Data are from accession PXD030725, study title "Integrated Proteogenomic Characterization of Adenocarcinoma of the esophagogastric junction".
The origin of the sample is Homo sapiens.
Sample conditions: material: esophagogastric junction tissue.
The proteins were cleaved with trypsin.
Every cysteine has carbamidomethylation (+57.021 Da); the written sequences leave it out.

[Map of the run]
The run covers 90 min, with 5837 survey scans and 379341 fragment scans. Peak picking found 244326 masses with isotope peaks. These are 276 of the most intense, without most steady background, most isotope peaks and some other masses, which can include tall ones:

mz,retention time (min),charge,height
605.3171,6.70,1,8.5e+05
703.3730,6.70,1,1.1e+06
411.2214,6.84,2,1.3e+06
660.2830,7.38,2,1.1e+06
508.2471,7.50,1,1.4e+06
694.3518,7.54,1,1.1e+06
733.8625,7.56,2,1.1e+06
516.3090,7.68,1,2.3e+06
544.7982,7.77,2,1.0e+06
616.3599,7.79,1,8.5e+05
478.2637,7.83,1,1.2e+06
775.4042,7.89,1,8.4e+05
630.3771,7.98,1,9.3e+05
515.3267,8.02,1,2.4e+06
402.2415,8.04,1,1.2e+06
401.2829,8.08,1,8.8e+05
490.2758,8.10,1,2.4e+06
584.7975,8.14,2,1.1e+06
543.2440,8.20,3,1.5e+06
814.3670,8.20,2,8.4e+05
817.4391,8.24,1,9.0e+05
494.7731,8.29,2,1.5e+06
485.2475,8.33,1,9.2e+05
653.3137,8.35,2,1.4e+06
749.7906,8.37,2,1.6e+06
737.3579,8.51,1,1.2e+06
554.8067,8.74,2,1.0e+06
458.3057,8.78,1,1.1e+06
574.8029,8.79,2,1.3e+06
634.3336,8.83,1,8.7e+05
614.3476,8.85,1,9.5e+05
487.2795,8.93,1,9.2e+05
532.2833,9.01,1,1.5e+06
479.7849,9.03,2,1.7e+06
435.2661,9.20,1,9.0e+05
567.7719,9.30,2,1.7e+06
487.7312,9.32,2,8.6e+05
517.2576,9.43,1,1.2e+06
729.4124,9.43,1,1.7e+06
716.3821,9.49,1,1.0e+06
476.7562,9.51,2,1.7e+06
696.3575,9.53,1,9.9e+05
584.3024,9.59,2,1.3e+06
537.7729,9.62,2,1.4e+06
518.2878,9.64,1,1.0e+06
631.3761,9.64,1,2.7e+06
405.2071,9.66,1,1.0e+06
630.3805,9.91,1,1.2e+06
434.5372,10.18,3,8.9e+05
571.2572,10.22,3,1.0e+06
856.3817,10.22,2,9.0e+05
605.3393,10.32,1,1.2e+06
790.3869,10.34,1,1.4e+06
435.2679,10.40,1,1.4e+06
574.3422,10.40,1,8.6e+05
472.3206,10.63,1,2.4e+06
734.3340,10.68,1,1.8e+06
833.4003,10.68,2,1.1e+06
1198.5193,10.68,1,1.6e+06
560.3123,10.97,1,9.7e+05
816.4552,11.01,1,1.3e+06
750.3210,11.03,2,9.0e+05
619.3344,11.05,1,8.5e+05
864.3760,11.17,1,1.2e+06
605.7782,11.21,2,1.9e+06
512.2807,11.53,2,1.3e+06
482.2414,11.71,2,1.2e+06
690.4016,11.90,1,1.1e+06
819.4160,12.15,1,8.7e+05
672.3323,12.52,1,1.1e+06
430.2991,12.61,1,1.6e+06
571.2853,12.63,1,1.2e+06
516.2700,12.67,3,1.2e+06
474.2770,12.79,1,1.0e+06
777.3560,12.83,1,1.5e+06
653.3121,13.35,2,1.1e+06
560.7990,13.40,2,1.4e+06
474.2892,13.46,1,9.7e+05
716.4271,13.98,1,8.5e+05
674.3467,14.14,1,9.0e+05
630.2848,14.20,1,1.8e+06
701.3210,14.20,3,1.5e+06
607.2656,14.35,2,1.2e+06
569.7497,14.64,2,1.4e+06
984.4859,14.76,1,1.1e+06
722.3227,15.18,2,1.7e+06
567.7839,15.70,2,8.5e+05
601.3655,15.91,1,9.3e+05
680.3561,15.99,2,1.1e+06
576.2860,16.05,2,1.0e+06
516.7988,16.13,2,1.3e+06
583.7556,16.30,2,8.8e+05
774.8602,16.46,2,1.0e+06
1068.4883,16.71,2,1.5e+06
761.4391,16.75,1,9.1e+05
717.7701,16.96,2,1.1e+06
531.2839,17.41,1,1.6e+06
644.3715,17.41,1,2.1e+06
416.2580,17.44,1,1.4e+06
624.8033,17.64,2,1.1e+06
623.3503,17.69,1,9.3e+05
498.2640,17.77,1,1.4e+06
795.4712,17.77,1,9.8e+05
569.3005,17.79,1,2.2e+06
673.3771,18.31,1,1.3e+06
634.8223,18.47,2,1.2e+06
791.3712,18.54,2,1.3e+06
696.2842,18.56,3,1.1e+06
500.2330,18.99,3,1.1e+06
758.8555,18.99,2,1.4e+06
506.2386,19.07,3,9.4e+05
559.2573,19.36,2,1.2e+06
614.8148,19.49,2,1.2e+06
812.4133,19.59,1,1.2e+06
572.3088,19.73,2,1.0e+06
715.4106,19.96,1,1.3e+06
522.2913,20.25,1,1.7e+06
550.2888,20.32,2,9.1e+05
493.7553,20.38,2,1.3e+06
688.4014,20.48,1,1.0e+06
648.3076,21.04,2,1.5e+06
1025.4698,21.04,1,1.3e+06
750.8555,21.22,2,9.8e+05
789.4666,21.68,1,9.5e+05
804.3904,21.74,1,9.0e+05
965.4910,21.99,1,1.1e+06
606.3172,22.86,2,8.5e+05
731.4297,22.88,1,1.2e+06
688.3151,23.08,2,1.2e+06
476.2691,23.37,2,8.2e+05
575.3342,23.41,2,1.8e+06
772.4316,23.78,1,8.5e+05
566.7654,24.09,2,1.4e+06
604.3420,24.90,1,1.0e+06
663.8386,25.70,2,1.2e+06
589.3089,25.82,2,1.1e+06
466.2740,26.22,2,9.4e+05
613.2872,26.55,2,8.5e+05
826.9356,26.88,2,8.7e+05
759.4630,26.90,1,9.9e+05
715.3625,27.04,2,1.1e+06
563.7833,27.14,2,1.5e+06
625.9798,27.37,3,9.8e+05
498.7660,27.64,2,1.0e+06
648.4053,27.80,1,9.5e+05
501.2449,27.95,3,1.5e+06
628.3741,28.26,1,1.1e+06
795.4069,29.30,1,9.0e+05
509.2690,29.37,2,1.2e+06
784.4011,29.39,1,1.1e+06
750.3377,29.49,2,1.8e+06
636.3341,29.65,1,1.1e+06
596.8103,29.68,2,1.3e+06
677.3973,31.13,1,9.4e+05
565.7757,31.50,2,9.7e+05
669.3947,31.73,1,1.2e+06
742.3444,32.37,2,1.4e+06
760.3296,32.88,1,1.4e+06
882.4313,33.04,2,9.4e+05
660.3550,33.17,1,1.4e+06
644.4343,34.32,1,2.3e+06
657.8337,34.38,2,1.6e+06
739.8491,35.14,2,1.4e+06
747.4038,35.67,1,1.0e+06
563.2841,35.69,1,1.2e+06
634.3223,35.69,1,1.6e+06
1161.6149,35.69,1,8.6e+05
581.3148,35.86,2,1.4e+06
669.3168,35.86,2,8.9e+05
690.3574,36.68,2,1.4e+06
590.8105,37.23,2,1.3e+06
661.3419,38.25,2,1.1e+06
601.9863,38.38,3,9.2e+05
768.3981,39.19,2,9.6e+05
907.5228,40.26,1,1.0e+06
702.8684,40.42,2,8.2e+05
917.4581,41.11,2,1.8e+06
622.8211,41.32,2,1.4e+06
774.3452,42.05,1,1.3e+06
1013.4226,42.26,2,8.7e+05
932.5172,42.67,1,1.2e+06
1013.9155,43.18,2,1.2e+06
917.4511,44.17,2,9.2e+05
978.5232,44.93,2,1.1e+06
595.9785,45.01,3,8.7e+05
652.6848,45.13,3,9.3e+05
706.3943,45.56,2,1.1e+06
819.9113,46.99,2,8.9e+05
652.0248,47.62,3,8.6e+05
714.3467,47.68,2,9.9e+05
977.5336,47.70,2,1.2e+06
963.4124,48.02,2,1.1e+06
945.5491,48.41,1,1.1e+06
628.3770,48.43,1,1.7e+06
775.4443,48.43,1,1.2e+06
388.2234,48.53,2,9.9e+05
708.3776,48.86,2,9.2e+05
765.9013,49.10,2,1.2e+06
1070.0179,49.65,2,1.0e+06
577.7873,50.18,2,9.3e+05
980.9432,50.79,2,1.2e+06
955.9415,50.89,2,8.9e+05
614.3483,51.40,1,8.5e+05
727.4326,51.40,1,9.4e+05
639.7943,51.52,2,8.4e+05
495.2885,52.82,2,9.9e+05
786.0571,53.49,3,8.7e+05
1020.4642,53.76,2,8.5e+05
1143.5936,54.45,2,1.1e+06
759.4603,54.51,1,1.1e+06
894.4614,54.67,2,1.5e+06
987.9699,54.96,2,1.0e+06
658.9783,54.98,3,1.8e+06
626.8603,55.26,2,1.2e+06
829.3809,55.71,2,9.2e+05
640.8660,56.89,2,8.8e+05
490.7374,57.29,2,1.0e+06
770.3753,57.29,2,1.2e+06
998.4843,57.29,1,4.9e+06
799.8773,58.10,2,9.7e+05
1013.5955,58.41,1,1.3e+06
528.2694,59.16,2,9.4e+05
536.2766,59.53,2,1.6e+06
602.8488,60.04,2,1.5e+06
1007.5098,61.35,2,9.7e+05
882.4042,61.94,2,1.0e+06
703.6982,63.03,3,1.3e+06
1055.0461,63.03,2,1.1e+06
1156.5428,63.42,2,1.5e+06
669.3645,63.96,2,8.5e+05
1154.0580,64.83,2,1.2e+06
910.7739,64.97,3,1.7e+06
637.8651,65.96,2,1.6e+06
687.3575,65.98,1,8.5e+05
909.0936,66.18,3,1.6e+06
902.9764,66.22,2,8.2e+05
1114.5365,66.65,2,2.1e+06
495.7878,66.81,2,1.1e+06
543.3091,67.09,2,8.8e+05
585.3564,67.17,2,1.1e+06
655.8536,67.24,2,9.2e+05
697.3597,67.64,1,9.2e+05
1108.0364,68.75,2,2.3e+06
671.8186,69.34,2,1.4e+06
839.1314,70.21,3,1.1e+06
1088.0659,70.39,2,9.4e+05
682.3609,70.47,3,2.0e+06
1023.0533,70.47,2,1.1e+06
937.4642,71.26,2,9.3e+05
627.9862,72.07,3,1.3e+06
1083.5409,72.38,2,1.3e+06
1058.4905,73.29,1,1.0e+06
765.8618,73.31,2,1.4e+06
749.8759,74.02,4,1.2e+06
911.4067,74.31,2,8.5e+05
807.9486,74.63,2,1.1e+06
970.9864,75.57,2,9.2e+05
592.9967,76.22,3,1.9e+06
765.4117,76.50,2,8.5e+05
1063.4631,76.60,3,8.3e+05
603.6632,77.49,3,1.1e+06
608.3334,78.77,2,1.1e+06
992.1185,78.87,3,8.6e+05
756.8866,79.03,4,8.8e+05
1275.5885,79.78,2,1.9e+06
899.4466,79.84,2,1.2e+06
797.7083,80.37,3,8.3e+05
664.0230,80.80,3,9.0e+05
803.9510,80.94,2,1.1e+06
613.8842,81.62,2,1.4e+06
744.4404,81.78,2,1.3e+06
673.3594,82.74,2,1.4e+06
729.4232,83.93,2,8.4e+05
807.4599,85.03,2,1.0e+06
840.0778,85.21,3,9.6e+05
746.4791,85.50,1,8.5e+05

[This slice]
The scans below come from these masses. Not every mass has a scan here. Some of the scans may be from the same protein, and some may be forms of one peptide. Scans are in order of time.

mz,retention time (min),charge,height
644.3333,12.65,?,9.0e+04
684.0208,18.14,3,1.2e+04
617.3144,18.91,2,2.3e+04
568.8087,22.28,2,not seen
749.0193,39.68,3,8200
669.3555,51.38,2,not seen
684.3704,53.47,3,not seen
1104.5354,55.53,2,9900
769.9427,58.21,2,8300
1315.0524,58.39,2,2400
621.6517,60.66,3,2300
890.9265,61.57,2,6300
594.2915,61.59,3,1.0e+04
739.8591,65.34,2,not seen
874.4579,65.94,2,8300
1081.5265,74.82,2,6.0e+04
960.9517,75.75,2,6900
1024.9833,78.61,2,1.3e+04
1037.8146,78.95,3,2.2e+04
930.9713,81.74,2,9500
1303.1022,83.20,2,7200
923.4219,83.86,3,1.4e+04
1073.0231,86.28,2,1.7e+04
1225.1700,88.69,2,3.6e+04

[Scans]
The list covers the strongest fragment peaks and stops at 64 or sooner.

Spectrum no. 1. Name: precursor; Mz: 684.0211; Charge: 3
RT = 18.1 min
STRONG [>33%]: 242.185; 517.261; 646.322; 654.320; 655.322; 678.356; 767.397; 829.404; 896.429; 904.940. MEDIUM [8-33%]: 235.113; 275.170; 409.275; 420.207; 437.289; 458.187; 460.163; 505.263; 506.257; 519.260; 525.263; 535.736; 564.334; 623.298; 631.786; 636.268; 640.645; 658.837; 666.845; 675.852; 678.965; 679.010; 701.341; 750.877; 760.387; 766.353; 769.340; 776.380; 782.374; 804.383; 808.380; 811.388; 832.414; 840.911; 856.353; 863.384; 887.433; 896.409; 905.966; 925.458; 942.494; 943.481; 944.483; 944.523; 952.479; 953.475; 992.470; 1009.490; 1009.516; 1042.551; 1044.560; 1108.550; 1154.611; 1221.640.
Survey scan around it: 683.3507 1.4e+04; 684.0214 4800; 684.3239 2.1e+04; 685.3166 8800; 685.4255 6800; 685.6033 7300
Peaks accounted for: 420.207 (y4); 517.261 (y5); 654.320 (y6); 782.374 (y7); 896.429 (y8); 1009.516 (y9); 505.263 (y9(2+)); 1221.640 (y11); 776.380 (y14(2+)); 840.911 (y15(2+)); 904.940 (y16(2+)); 242.185 (b2); 701.341 (b6); 829.404 (b7); 942.494 (b8); 767.397 (b13(2+)); 952.479 (b17(2+)); 992.470 (y9-NH3); 666.845 (y12-NH3(2+)); 832.414 (y15-NH3(2+)); 811.388 (b7-H2O); 925.458 (b8-NH3); 943.481 (b17-H2O(2+)); 678.356 (parent-NH3(3+)); 460.163 (int(QESD))
Possible peptides: {"LKQESDQLVLNQHPASDK": 0.99}

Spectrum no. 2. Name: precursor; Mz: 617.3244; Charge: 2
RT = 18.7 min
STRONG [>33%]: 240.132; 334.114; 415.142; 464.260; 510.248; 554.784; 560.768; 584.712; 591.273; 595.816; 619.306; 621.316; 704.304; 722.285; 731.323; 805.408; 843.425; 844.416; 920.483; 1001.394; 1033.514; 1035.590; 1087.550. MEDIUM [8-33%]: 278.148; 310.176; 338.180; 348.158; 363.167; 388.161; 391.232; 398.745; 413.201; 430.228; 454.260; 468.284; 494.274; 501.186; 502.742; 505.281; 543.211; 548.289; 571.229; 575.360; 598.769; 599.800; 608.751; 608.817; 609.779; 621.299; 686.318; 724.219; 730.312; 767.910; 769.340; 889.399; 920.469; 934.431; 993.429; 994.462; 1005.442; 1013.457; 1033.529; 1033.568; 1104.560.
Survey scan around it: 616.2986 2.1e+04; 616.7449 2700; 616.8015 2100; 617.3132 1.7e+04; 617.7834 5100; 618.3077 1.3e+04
Peaks accounted for: 391.232 (y3); 575.360 (y5); 843.425 (b8); 1087.550 (b10); 240.132 (b2-H2O); 571.229 (b5-NH3); 608.817 (parent-NH3(2+))
Possible peptides: {"KETDNAAIIMK": 0.90}

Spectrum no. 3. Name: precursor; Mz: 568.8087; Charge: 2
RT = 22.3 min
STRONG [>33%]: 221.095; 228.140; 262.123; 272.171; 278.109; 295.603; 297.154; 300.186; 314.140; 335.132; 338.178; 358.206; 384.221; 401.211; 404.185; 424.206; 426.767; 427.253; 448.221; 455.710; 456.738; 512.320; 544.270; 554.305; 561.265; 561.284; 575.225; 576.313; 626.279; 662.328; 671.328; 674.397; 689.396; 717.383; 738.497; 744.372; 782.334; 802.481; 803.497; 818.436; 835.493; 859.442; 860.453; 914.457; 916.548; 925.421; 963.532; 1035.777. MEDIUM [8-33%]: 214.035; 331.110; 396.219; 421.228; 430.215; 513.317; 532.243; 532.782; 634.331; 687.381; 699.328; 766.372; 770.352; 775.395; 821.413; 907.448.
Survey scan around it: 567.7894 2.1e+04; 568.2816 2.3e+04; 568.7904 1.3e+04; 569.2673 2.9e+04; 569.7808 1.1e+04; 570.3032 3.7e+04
Peaks accounted for: 576.313 (y5); 802.481 (y7); 221.095 (b2); 335.132 (b3); 448.221 (b4); 689.396 (b6); 384.221 (y4-CH4SO); 512.320 (y5-CH4SO); 430.215 (b4-H2O); 544.270 (b5-NH3)
Possible peptides: {"GYNLLKPM(+15.99)GK": 0.99}

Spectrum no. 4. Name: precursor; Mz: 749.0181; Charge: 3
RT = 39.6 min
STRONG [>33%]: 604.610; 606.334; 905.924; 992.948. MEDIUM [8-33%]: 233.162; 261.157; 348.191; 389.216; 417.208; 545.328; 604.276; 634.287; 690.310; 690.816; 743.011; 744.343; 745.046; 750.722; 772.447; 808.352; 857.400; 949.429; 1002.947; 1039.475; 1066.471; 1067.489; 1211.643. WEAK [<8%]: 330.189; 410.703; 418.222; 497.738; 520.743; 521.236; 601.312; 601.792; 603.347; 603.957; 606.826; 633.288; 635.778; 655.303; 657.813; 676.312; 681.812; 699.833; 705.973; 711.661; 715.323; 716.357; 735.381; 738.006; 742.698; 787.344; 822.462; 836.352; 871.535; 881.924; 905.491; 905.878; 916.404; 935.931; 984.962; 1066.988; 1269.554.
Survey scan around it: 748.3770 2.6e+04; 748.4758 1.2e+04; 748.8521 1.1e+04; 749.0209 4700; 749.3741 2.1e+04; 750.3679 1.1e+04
Peaks accounted for: 787.344 (y7); 1269.554 (y11); 857.400 (y15(2+)); 905.924 (y16(2+)); 949.429 (y17(2+)); 633.288 (y17(3+)); 992.948 (y18(2+)); 1066.471 (y19(2+)); 261.157 (b2); 348.191 (b3); 601.792 (b11(2+)); 690.816 (y12-NH3(2+)); 417.208 (b4-H2O); 233.162 (a2); 743.011 (parent-H2O(3+))
Possible peptides: {"IFSSPVGCKPEQQMMYAGSK": 0.90}

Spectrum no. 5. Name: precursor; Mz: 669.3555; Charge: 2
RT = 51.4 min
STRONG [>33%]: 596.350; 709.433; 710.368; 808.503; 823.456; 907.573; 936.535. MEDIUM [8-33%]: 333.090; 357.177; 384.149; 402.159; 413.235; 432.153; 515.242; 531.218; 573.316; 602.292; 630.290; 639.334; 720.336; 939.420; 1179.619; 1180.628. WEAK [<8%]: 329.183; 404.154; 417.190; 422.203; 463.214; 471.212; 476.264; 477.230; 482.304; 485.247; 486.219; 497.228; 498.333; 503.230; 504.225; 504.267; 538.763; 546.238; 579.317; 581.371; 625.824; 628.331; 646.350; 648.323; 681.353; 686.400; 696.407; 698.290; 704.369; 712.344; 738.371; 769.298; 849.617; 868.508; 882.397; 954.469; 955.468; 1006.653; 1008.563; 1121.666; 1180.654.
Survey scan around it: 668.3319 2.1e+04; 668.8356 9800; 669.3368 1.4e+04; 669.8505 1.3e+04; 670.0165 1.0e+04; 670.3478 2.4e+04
Peaks accounted for: 476.264 (y4); 639.334 (y5); 710.368 (y6); 823.456 (y7); 936.535 (y8); 1179.619 (y11); 625.824 (y12(2+)); 402.159 (b5); 515.242 (b6); 628.331 (b7); 384.149 (b5-H2O); 497.228 (b6-H2O); 681.353 (b8-H2O); 357.177 (int(N(+0.98)GAI)); 463.214 (int(LAYD)); 1180.628 (y11 M+1)
Possible peptides: {"SAN(+0.98)GAILAYDITK": 0.95}

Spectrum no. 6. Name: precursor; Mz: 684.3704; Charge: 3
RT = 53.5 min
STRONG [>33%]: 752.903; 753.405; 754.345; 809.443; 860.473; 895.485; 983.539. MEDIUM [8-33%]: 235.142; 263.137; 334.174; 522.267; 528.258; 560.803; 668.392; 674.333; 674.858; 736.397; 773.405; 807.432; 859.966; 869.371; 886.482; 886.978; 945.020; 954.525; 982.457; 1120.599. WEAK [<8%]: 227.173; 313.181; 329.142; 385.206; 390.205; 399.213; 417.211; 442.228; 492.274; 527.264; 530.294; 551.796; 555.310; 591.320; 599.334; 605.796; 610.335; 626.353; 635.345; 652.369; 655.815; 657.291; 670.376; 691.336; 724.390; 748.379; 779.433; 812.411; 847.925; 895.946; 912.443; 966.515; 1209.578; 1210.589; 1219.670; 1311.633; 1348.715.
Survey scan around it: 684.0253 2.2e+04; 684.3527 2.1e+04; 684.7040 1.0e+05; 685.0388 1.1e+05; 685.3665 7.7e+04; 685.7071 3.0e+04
Peaks accounted for: 399.213 (y3); 528.258 (y4); 753.405 (y6); 227.173 (b2); 555.310 (b5); 668.392 (b6); 954.525 (b10); 859.966 (b17-H2O(2+)); 860.473 (b17-NH3(2+))
Possible peptides: {"LLEAQIATGGIIDPKESHR selected as M+3": 0.55, "none of these": 0.45}

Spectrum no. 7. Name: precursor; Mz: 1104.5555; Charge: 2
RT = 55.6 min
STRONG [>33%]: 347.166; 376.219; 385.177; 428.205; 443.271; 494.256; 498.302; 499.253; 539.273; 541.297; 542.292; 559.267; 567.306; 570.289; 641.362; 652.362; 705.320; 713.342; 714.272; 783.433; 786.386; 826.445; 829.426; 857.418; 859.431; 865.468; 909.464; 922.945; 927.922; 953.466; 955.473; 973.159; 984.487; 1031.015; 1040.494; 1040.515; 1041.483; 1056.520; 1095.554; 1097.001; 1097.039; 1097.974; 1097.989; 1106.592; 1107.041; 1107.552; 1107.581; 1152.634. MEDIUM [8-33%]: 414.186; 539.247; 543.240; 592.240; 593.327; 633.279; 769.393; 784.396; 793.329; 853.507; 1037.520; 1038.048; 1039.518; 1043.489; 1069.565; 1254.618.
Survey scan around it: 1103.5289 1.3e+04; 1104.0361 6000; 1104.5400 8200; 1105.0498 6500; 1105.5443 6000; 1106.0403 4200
Peaks accounted for: 376.219 (y4); 539.273 (y5); 652.362 (y6); 953.466 (y9); 1040.494 (y10); 1254.618 (y12); 570.289 (b5); 784.396 (b7); 1039.518 (y20-NH3(2+)); 1037.520 (b10-H2O); 542.292 (a5); 1095.554 (parent-H2O(2+))
Possible peptides: {"IQAEQVDAVTLSGEDIYTAGK": 0.90}

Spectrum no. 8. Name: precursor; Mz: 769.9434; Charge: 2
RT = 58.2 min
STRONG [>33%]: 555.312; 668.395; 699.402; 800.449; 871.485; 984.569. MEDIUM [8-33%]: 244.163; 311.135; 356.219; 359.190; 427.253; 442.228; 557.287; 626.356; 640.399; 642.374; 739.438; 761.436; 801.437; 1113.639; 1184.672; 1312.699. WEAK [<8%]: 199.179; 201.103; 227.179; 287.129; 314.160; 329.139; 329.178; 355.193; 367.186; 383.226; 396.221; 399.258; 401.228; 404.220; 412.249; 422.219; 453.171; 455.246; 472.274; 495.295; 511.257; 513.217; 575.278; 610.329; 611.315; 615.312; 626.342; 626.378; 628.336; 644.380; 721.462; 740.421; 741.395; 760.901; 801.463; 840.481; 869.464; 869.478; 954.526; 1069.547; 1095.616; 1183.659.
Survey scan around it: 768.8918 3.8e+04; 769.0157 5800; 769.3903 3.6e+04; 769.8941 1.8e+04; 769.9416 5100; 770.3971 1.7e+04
Peaks accounted for: 244.163 (y2); 359.190 (y3); 472.274 (y4); 642.374 (y6); 699.402 (y7); 800.449 (y8); 871.485 (y9); 984.569 (y10); 1183.659 (y12); 1312.699 (y13); 227.179 (b2); 356.219 (b3); 427.253 (b4); 555.312 (b5); 668.395 (b6); 739.438 (b7); 840.481 (b8); 954.526 (b10); 455.246 (y4-NH3); 1095.616 (y11-NH3); 199.179 (a2); 399.258 (a4); 640.399 (a6); 761.436 (parent-NH3(2+)); 442.228 (int(LEAQ))
Possible peptides: {"LLEAQIATGGIIDPK": 0.99}

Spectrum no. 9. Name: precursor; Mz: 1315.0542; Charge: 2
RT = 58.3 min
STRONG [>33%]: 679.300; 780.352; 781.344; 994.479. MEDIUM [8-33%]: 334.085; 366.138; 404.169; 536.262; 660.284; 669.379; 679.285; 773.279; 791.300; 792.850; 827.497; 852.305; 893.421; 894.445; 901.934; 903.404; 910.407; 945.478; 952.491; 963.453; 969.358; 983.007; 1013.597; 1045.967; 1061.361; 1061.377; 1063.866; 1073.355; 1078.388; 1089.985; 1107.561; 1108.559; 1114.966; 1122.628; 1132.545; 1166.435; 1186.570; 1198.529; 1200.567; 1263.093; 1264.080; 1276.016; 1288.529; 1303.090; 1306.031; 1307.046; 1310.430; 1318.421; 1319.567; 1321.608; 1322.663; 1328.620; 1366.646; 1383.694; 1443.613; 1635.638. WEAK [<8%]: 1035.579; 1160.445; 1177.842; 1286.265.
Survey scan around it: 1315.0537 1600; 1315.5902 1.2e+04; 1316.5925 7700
Peaks accounted for: 679.300 (y7); 780.352 (y8); 893.421 (y9); 994.479 (y10); 1107.561 (y11); 1078.388 (b8); 1635.638 (b12); 1061.361 (b8-NH3); 1306.031 (parent-H2O(2+))
Possible peptides: {"ELCEQECEWEEITITGSDGSTR": 0.90}

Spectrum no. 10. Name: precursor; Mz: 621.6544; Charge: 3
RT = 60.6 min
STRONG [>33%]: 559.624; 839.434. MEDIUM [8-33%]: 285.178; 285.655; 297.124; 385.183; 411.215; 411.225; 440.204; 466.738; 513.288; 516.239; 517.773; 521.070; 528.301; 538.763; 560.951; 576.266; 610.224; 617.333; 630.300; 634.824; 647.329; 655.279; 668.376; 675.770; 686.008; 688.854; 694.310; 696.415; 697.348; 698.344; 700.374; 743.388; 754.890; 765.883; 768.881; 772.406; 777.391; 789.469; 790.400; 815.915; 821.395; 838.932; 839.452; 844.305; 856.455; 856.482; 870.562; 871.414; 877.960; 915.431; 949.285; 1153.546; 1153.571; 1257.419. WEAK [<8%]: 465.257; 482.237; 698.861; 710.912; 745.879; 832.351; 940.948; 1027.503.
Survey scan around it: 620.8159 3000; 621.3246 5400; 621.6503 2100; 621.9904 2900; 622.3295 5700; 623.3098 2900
Peaks accounted for: 630.300 (y5); 743.388 (y6); 856.482 (y7); 1153.571 (y9); 698.344 (y11(2+)); 754.890 (y12(2+)); 838.932 (y14(2+)); 559.624 (y14(3+)); 617.333 (b11(2+)); 697.348 (b12(2+)); 790.400 (b14(2+)); 839.452 (y7-NH3); 745.879 (y12-H2O(2+)); 411.225 (int(PAIE))
Possible peptides: {"SVPAIEICHLLCSVHK": 0.99}

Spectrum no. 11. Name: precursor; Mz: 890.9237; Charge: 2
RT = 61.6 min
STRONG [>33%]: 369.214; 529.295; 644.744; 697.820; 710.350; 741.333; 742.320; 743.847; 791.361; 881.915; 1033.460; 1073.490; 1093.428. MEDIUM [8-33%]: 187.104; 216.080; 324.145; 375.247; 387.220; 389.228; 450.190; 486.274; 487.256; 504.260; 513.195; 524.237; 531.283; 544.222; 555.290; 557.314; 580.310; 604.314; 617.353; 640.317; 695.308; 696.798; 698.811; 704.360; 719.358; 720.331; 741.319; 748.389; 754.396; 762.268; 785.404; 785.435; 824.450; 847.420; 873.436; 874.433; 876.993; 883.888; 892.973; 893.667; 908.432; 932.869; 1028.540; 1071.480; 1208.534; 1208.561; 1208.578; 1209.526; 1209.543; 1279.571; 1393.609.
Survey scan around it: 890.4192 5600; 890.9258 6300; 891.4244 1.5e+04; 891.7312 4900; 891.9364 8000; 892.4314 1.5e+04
Peaks accounted for: 504.260 (y4); 617.353 (y5); 748.389 (y6); 908.432 (y7); 1071.480 (y8); 1208.534 (y9); 697.820 (y10(2+)); 741.333 (y11(2+)); 847.420 (y13(2+)); 387.220 (b4); 710.350 (b6); 873.436 (b7); 1033.460 (b8); 696.798 (b11(2+)); 369.214 (b4-H2O); 555.290 (b5-H2O); 881.915 (parent-H2O(2+)); 486.274 (int(LVSW)); 1209.526 (y9 M+1)
Possible peptides: {"SLVSWHYCMIDIEK": 0.99}

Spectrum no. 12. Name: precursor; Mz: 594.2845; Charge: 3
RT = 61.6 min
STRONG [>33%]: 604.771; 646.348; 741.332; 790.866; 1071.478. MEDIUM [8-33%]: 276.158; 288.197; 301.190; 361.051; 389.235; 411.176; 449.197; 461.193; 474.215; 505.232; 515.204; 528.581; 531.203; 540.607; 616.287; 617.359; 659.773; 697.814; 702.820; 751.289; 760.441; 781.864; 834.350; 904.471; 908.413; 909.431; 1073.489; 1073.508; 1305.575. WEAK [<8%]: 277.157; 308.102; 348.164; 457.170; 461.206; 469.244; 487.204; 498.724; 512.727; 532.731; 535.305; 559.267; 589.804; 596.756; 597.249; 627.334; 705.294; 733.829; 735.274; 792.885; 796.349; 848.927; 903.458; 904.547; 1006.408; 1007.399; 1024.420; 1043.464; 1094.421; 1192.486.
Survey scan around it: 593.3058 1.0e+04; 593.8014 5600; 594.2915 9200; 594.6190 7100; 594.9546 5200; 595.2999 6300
The same neutral mass as scan 11, at another charge and at about the same time. Shared peaks include scan 11's y5, y7, y8, y10(2+) and y11(2+).
Peaks accounted for: 276.158 (y2); 389.235 (y3); 617.359 (y5); 908.413 (y7); 1071.478 (y8); 604.771 (y9(2+)); 697.814 (y10(2+)); 741.332 (y11(2+)); 790.866 (y12(2+)); 781.864 (y12-H2O(2+)); 411.176 (int(SWH))
Possible peptides: {"SLVSWHYCMIDIEK": 0.99}

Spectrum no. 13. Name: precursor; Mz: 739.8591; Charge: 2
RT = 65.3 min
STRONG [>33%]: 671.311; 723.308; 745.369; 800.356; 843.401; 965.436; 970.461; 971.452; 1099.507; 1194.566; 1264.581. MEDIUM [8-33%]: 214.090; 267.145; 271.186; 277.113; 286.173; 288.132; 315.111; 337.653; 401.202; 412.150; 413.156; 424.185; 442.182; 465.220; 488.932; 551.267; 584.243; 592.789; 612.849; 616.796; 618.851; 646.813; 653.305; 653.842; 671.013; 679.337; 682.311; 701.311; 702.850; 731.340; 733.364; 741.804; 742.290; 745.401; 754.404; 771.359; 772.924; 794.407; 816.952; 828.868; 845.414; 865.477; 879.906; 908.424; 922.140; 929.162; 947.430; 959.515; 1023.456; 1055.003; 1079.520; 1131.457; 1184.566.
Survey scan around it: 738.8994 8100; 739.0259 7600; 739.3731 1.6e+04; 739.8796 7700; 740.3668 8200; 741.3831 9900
Peaks accounted for: 723.308 (y5); 965.436 (y7); 1264.581 (y10); 286.173 (b3); 401.202 (b4); 947.430 (y7-H2O); 731.340 (parent-NH3(2+))
Possible peptides: {"TIADLELHYQEF": 0.75, "none of these": 0.25}

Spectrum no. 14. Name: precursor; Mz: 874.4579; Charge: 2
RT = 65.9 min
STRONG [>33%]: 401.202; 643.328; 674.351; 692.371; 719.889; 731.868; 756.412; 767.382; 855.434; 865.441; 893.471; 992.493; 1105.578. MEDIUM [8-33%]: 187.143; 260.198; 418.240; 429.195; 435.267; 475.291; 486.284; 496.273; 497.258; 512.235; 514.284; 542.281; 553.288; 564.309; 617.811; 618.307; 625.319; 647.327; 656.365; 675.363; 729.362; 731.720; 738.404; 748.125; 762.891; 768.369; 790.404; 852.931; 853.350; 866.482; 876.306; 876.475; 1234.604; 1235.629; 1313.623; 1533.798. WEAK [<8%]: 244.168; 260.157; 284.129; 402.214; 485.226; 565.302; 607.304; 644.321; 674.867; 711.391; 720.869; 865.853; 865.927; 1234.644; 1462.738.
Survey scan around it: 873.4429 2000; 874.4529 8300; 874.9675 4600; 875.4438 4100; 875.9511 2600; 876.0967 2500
Peaks accounted for: 435.267 (y3); 564.309 (y4); 692.371 (y5); 855.434 (y6); 992.493 (y7); 1105.578 (y8); 553.288 (y8(2+)); 1234.604 (y9); 617.811 (y9(2+)); 674.351 (y10(2+)); 1462.738 (y11); 731.868 (y11(2+)); 767.382 (y12(2+)); 401.202 (b4); 514.284 (b5); 643.328 (b6); 756.412 (b7); 893.471 (b8); 1313.623 (b11); 418.240 (y3-NH3); 496.273 (b5-H2O); 625.319 (b6-H2O); 738.404 (b7-H2O); 187.143 (a2); 865.441 (parent-H2O(2+)); 865.927 (parent-NH3(2+)); 429.195 (int(ADLE))
Possible peptides: {"TIADLELHYQEFIR": 0.99}

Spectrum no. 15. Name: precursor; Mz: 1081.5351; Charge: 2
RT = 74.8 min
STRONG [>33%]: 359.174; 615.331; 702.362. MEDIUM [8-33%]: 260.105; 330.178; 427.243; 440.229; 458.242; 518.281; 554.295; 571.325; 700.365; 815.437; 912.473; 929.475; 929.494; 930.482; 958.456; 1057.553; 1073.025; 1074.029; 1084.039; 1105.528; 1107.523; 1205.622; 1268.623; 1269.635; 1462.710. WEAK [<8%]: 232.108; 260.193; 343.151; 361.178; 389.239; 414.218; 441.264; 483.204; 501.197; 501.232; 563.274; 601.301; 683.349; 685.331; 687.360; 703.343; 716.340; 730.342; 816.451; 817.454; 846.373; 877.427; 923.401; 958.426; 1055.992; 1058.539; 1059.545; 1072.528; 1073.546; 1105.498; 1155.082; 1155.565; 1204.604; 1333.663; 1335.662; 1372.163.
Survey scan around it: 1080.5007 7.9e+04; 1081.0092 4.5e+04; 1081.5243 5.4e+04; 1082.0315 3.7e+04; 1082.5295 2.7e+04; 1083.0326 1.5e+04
Peaks accounted for: 260.193 (y2); 389.239 (y3); 518.281 (y4); 615.331 (y5); 702.362 (y6); 815.437 (y7); 929.494 (y8); 1057.553 (y9); 1204.604 (y10); 1333.663 (y11); 1462.710 (y12); 260.105 (b2); 359.174 (b3); 458.242 (b4); 571.325 (b5); 700.365 (b6); 958.456 (b8); 1105.528 (b9); 685.331 (y6-NH3); 912.473 (y8-NH3); 440.229 (b4-H2O); 554.295 (b5-NH3); 683.349 (b6-NH3); 232.108 (a2); 1072.528 (parent-H2O(2+)); 1073.025 (parent-NH3(2+))
Possible peptides: {"QMVVLEEEFQNISPEELK": 0.99}

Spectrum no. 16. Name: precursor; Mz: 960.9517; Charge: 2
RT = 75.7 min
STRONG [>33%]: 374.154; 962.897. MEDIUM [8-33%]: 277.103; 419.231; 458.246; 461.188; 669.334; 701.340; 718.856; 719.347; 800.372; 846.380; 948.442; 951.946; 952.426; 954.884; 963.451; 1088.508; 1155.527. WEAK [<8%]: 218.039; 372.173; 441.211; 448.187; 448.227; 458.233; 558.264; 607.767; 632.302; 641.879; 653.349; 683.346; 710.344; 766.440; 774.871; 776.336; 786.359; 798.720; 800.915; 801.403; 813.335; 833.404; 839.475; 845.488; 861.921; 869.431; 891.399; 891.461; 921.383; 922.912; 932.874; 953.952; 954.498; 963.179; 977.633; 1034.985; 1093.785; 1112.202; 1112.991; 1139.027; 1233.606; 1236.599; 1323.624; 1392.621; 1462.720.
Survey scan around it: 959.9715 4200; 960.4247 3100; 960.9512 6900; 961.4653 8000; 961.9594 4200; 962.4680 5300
Relative to scan 15, this peptide measures about 241.17 Da lighter. The peaks in common include scan 15's b4. Moved by the same mass: scan 15's y6 to 461.188 (y4 here), y10 to 963.451 (y8 here).
Peaks accounted for: 277.103 (y2); 374.154 (y3); 461.188 (y4); 963.451 (y8); 458.246 (b4); 1233.606 (b10); 441.211 (b4-NH3); 683.346 (b6-NH3); 1088.508 (b9-NH3); 951.946 (parent-H2O(2+)); 952.426 (parent-NH3(2+))
Possible peptides: {"QMVVLEEEFQNISPEE": 0.75, "none of these": 0.25}

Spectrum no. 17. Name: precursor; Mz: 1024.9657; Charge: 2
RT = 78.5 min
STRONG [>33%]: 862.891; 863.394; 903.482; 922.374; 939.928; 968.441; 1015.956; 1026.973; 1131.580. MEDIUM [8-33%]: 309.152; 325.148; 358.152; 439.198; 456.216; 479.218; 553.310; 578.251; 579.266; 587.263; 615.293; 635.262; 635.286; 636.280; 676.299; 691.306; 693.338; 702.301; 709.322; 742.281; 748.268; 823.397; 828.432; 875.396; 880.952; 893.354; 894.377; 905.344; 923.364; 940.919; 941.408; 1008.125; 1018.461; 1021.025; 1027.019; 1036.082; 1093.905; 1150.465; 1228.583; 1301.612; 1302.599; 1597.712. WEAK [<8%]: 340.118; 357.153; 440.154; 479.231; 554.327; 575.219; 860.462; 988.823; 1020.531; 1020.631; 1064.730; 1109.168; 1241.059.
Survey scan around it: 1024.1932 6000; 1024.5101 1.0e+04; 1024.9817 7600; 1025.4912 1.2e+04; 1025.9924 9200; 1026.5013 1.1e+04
Peaks accounted for: 554.327 (y4); 1301.612 (y10); 862.891 (y15(2+)); 939.928 (y17(2+)); 968.441 (y18(2+)); 325.148 (b4); 479.231 (b6); 615.293 (b8-H2O); 1015.956 (parent-H2O(2+)); 309.152 (int(GPGP))
Possible peptides: {"(+42.01)-AGPGPGPGDPDEQYDFLFK": 0.90}

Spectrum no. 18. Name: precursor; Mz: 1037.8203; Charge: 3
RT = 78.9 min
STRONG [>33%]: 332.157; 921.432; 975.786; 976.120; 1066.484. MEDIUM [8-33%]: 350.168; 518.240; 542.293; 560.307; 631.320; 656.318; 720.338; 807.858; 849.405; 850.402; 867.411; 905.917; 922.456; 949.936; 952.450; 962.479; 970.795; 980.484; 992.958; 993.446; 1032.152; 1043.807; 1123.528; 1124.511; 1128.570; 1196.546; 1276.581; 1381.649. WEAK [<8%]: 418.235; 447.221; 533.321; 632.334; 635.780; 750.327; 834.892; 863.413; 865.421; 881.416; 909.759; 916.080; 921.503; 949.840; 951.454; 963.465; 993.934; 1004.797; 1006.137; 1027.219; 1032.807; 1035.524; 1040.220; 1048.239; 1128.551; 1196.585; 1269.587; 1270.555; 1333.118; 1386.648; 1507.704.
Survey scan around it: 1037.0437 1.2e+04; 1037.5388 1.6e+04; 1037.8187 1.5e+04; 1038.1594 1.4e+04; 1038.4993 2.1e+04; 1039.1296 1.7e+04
Relative to scan 4, the neutral mass is about 866.41 Da heavier. Shared peaks include scan 4's y16(2+), y18(2+) and y19(2+).
Peaks accounted for: 656.318 (y6); 807.858 (y14(2+)); 905.917 (y16(2+)); 992.958 (y18(2+)); 1066.484 (y19(2+)); 1196.546 (y21(2+)); 1276.581 (y22(2+)); 1333.118 (y23(2+)); 1381.649 (y24(2+)); 921.432 (y24(3+)); 975.786 (y25(3+)); 1004.797 (y26(3+)); 350.168 (b3); 447.221 (b4); 560.307 (b5); 720.338 (b6); 867.411 (b7); 980.484 (b8); 332.157 (b3-H2O); 542.293 (b5-H2O); 849.405 (b7-H2O); 962.479 (b8-H2O); 1196.585 (b10-H2O); 1032.152 (parent-NH3(3+)); 518.240 (int(PLCF)); 850.402 (b7-H2O M+1); 976.120 (y25(3+) M+1)
Possible peptides: {"VSYPLCFIFSSPVGCKPEQQMMYAGSK": 0.90}

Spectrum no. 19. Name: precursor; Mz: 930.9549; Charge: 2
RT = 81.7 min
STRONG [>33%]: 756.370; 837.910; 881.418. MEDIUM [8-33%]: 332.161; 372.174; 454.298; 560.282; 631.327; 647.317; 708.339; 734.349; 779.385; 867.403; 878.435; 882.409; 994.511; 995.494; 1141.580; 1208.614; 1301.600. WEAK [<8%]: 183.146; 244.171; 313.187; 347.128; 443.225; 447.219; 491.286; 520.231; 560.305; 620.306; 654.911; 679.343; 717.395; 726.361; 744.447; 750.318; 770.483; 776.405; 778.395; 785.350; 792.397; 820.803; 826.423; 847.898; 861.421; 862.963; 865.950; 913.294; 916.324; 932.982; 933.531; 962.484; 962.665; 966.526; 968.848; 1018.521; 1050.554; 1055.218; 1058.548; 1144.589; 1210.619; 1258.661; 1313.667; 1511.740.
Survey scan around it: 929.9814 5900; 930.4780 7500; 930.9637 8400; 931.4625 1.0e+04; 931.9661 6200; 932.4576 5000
Compared with scan 18, this peptide measures about 1250.54 Da lighter. Shared peaks include that scan's b4, b5 and b7. Shifted by that mass, divided by the ion's charge: scan 18's y24(2+) to 756.370 (y13(2+) here).
Peaks accounted for: 560.282 (y5); 647.317 (y6); 734.349 (y7); 881.418 (y8); 994.511 (y9); 1141.580 (y10); 1511.740 (y13); 756.370 (y13(2+)); 837.910 (y14(2+)); 447.219 (b4); 560.305 (b5); 867.403 (b7); 1301.600 (b11); 332.161 (b3-H2O); 962.484 (b8-H2O); 631.327 (int(PLCFI)); 778.395 (int(PLCFIF))
Possible peptides: {"VSYPLCFIFSSPVGCK": 0.99}

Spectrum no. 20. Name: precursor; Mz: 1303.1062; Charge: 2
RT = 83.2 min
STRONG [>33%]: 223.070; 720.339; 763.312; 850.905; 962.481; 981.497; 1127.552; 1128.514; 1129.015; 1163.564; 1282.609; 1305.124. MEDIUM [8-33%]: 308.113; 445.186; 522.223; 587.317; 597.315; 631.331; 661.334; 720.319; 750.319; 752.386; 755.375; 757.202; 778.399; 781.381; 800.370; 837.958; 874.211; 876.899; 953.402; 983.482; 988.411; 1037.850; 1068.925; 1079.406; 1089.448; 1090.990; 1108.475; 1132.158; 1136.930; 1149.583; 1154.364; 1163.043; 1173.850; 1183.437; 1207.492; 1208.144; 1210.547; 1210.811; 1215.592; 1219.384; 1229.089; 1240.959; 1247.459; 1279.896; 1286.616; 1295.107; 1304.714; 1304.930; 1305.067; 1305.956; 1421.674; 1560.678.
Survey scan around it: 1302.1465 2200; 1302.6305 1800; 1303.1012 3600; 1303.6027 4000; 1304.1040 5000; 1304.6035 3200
Peaks accounted for: 763.312 (y6); 1108.475 (y9); 1128.514 (y19(2+)); 720.339 (b6); 1127.552 (b9); 1163.043 (b20(2+)); 962.481 (b8-H2O); 1129.015 (y19(2+) M+1)
Possible peptides: {"VSYPLCFIFSSPVGCKPEQQMM": 0.55, "none of these": 0.45}

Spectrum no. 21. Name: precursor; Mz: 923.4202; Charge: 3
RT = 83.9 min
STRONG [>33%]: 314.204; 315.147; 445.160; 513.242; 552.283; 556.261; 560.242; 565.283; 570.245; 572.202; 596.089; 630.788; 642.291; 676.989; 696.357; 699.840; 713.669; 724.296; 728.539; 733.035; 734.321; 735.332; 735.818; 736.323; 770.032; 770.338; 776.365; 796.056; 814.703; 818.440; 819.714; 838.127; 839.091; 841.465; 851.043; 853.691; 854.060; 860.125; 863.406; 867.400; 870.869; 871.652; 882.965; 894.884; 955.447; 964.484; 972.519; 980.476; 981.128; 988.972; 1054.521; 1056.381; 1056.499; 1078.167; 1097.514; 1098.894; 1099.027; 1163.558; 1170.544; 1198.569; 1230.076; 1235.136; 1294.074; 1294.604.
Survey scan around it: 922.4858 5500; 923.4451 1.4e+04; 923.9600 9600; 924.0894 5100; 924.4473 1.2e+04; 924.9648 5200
Relative to scan 18, the neutral mass is about 343.20 Da lighter. The peaks in common include that scan's b7 and b8. Moved by the same mass, divided by the ion's charge: that scan's y16(2+) to 734.321 (y12(2+) here), y19(2+) to 894.884 (y15(2+) here).
Peaks accounted for: 734.321 (y12(2+)); 894.884 (y15(2+)); 867.400 (b7); 980.476 (b8); 1099.027 (b19(2+)); 1294.074 (b22(2+))
Possible peptides: {"VSYPLCFIFSSPVGCKPEQQMMY": 0.60, "none of these": 0.40}

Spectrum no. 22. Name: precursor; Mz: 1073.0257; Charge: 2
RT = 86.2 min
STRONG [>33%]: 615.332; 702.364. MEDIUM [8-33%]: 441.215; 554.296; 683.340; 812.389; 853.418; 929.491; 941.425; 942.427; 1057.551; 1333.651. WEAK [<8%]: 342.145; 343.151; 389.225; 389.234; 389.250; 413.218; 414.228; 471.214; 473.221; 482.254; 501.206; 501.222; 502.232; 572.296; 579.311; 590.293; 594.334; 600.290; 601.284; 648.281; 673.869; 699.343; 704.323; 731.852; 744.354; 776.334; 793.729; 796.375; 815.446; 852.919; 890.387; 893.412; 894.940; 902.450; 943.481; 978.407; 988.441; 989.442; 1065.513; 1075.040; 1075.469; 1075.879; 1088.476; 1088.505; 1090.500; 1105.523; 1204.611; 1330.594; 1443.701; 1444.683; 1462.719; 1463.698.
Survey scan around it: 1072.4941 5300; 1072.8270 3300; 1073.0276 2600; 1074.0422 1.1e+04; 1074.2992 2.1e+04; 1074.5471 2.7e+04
Compared with scan 15, the neutral mass is about 17.02 Da lighter. Recurring here: scan 15's y5, y6, y7, y8, y9, y10, y11 and y12. Shifted by that mass: scan 15's b4 to 441.215, b5 to 554.296, b6 to 683.340, b8 to 941.425, b9 to 1088.505.
Peaks accounted for: 389.234 (y3); 615.332 (y5); 702.364 (y6); 815.446 (y7); 929.491 (y8); 1057.551 (y9); 1204.611 (y10); 1333.651 (y11); 1462.719 (y12); 731.852 (y12(2+)); 796.375 (y13(2+)); 852.919 (y14(2+)); 902.450 (y15(2+)); 342.145 (b3); 441.215 (b4); 554.296 (b5); 683.340 (b6); 812.389 (b7); 941.425 (b8); 1088.505 (b9); 1330.594 (b11); 1444.683 (y12-H2O); 943.481 (y16-NH3(2+)); 413.218 (a4); 853.418 (y14(2+) M+1); 942.427 (b8 M+1)
Possible peptides: {"(-17.03)-QMVVLEEEFQNISPEELK": 0.99}

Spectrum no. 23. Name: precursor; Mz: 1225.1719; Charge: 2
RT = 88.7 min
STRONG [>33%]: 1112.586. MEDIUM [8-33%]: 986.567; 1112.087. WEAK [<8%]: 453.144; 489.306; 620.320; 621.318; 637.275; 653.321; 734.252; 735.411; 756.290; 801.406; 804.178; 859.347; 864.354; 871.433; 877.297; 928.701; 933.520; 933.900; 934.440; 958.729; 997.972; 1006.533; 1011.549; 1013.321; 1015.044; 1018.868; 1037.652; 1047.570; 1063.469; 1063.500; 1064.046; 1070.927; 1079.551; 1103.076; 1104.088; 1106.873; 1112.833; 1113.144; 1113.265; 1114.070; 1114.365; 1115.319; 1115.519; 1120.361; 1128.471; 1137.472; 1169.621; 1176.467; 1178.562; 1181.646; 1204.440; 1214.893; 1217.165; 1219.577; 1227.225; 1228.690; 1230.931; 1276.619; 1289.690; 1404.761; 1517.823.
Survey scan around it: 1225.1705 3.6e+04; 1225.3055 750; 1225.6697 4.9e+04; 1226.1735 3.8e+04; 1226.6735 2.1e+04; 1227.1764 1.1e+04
Peaks accounted for: none made
Possible peptides: unidentified

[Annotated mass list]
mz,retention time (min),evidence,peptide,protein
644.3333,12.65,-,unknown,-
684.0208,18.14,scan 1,LKQESDQLVLNQHPASDK,DSP
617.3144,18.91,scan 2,KETDNAAIIMK,GMFG
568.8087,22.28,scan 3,GYNLLKPM(+15.99)GK,VAT1
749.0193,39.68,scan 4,IFSSPVGCKPEQQMMYAGSK,GMFG (or a close relative)
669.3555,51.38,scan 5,SAN(+0.98)GAILAYDITK,RAB43
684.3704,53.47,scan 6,LLEAQIATGGIIDPKESHR selected as M+3 (uncertain),"DSP, if the peptide is right"
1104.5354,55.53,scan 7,IQAEQVDAVTLSGEDIYTAGK,MELTF
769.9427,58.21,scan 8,LLEAQIATGGIIDPK,DSP
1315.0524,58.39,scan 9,ELCEQECEWEEITITGSDGSTR,DSP
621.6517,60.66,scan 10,SVPAIEICHLLCSVHK,ZBTB40
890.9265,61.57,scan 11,SLVSWHYCMIDIEK,DSP
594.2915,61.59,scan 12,SLVSWHYCMIDIEK,DSP
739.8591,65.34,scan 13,TIADLELHYQEF (uncertain),"DSP, if the peptide is right"
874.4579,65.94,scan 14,TIADLELHYQEFIR,DSP
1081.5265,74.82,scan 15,QMVVLEEEFQNISPEELK,GMFG
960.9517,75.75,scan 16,QMVVLEEEFQNISPEE (uncertain),"GMFG, if the peptide is right"
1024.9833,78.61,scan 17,(+42.01)-AGPGPGPGDPDEQYDFLFK,RAB43
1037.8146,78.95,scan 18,VSYPLCFIFSSPVGCKPEQQMMYAGSK,GMFG (or a close relative)
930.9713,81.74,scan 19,VSYPLCFIFSSPVGCK,GMFG (or a close relative)
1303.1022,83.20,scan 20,VSYPLCFIFSSPVGCKPEQQMM (uncertain),"GMFG (or a close relative), if the peptide is right"
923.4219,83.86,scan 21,VSYPLCFIFSSPVGCKPEQQMMY (uncertain),"GMFG (or a close relative), if the peptide is right"
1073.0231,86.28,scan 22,(-17.03)-QMVVLEEEFQNISPEELK,GMFG
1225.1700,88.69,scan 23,unknown,-

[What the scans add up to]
- Scans 1, 8, 9, 11, 12 and 14: 5 peptides of Desmoplakin (DSP, P15924). These scans cover residues 329-346, 546-559, 579-592, 2367-2381 and 2495-2516 of its 2871 residues. Scans 6 and 13 may belong here too.
- Scans 2, 4, 15, 18, 19 and 22: 5 peptides of Glia maturation factor gamma (GMFG, O60234). These scans cover residues 25-35, 41-58 and 82-108 of its 142 residues. 3 of the peptides could also come from a close relative. Scans 16, 20 and 21 may belong here too.
- Scans 5 and 17: 2 peptides of Ras-related protein Rab-43 (RAB43, Q86YS6). These scans cover residues 2-20 and 90-102 of its 212 residues.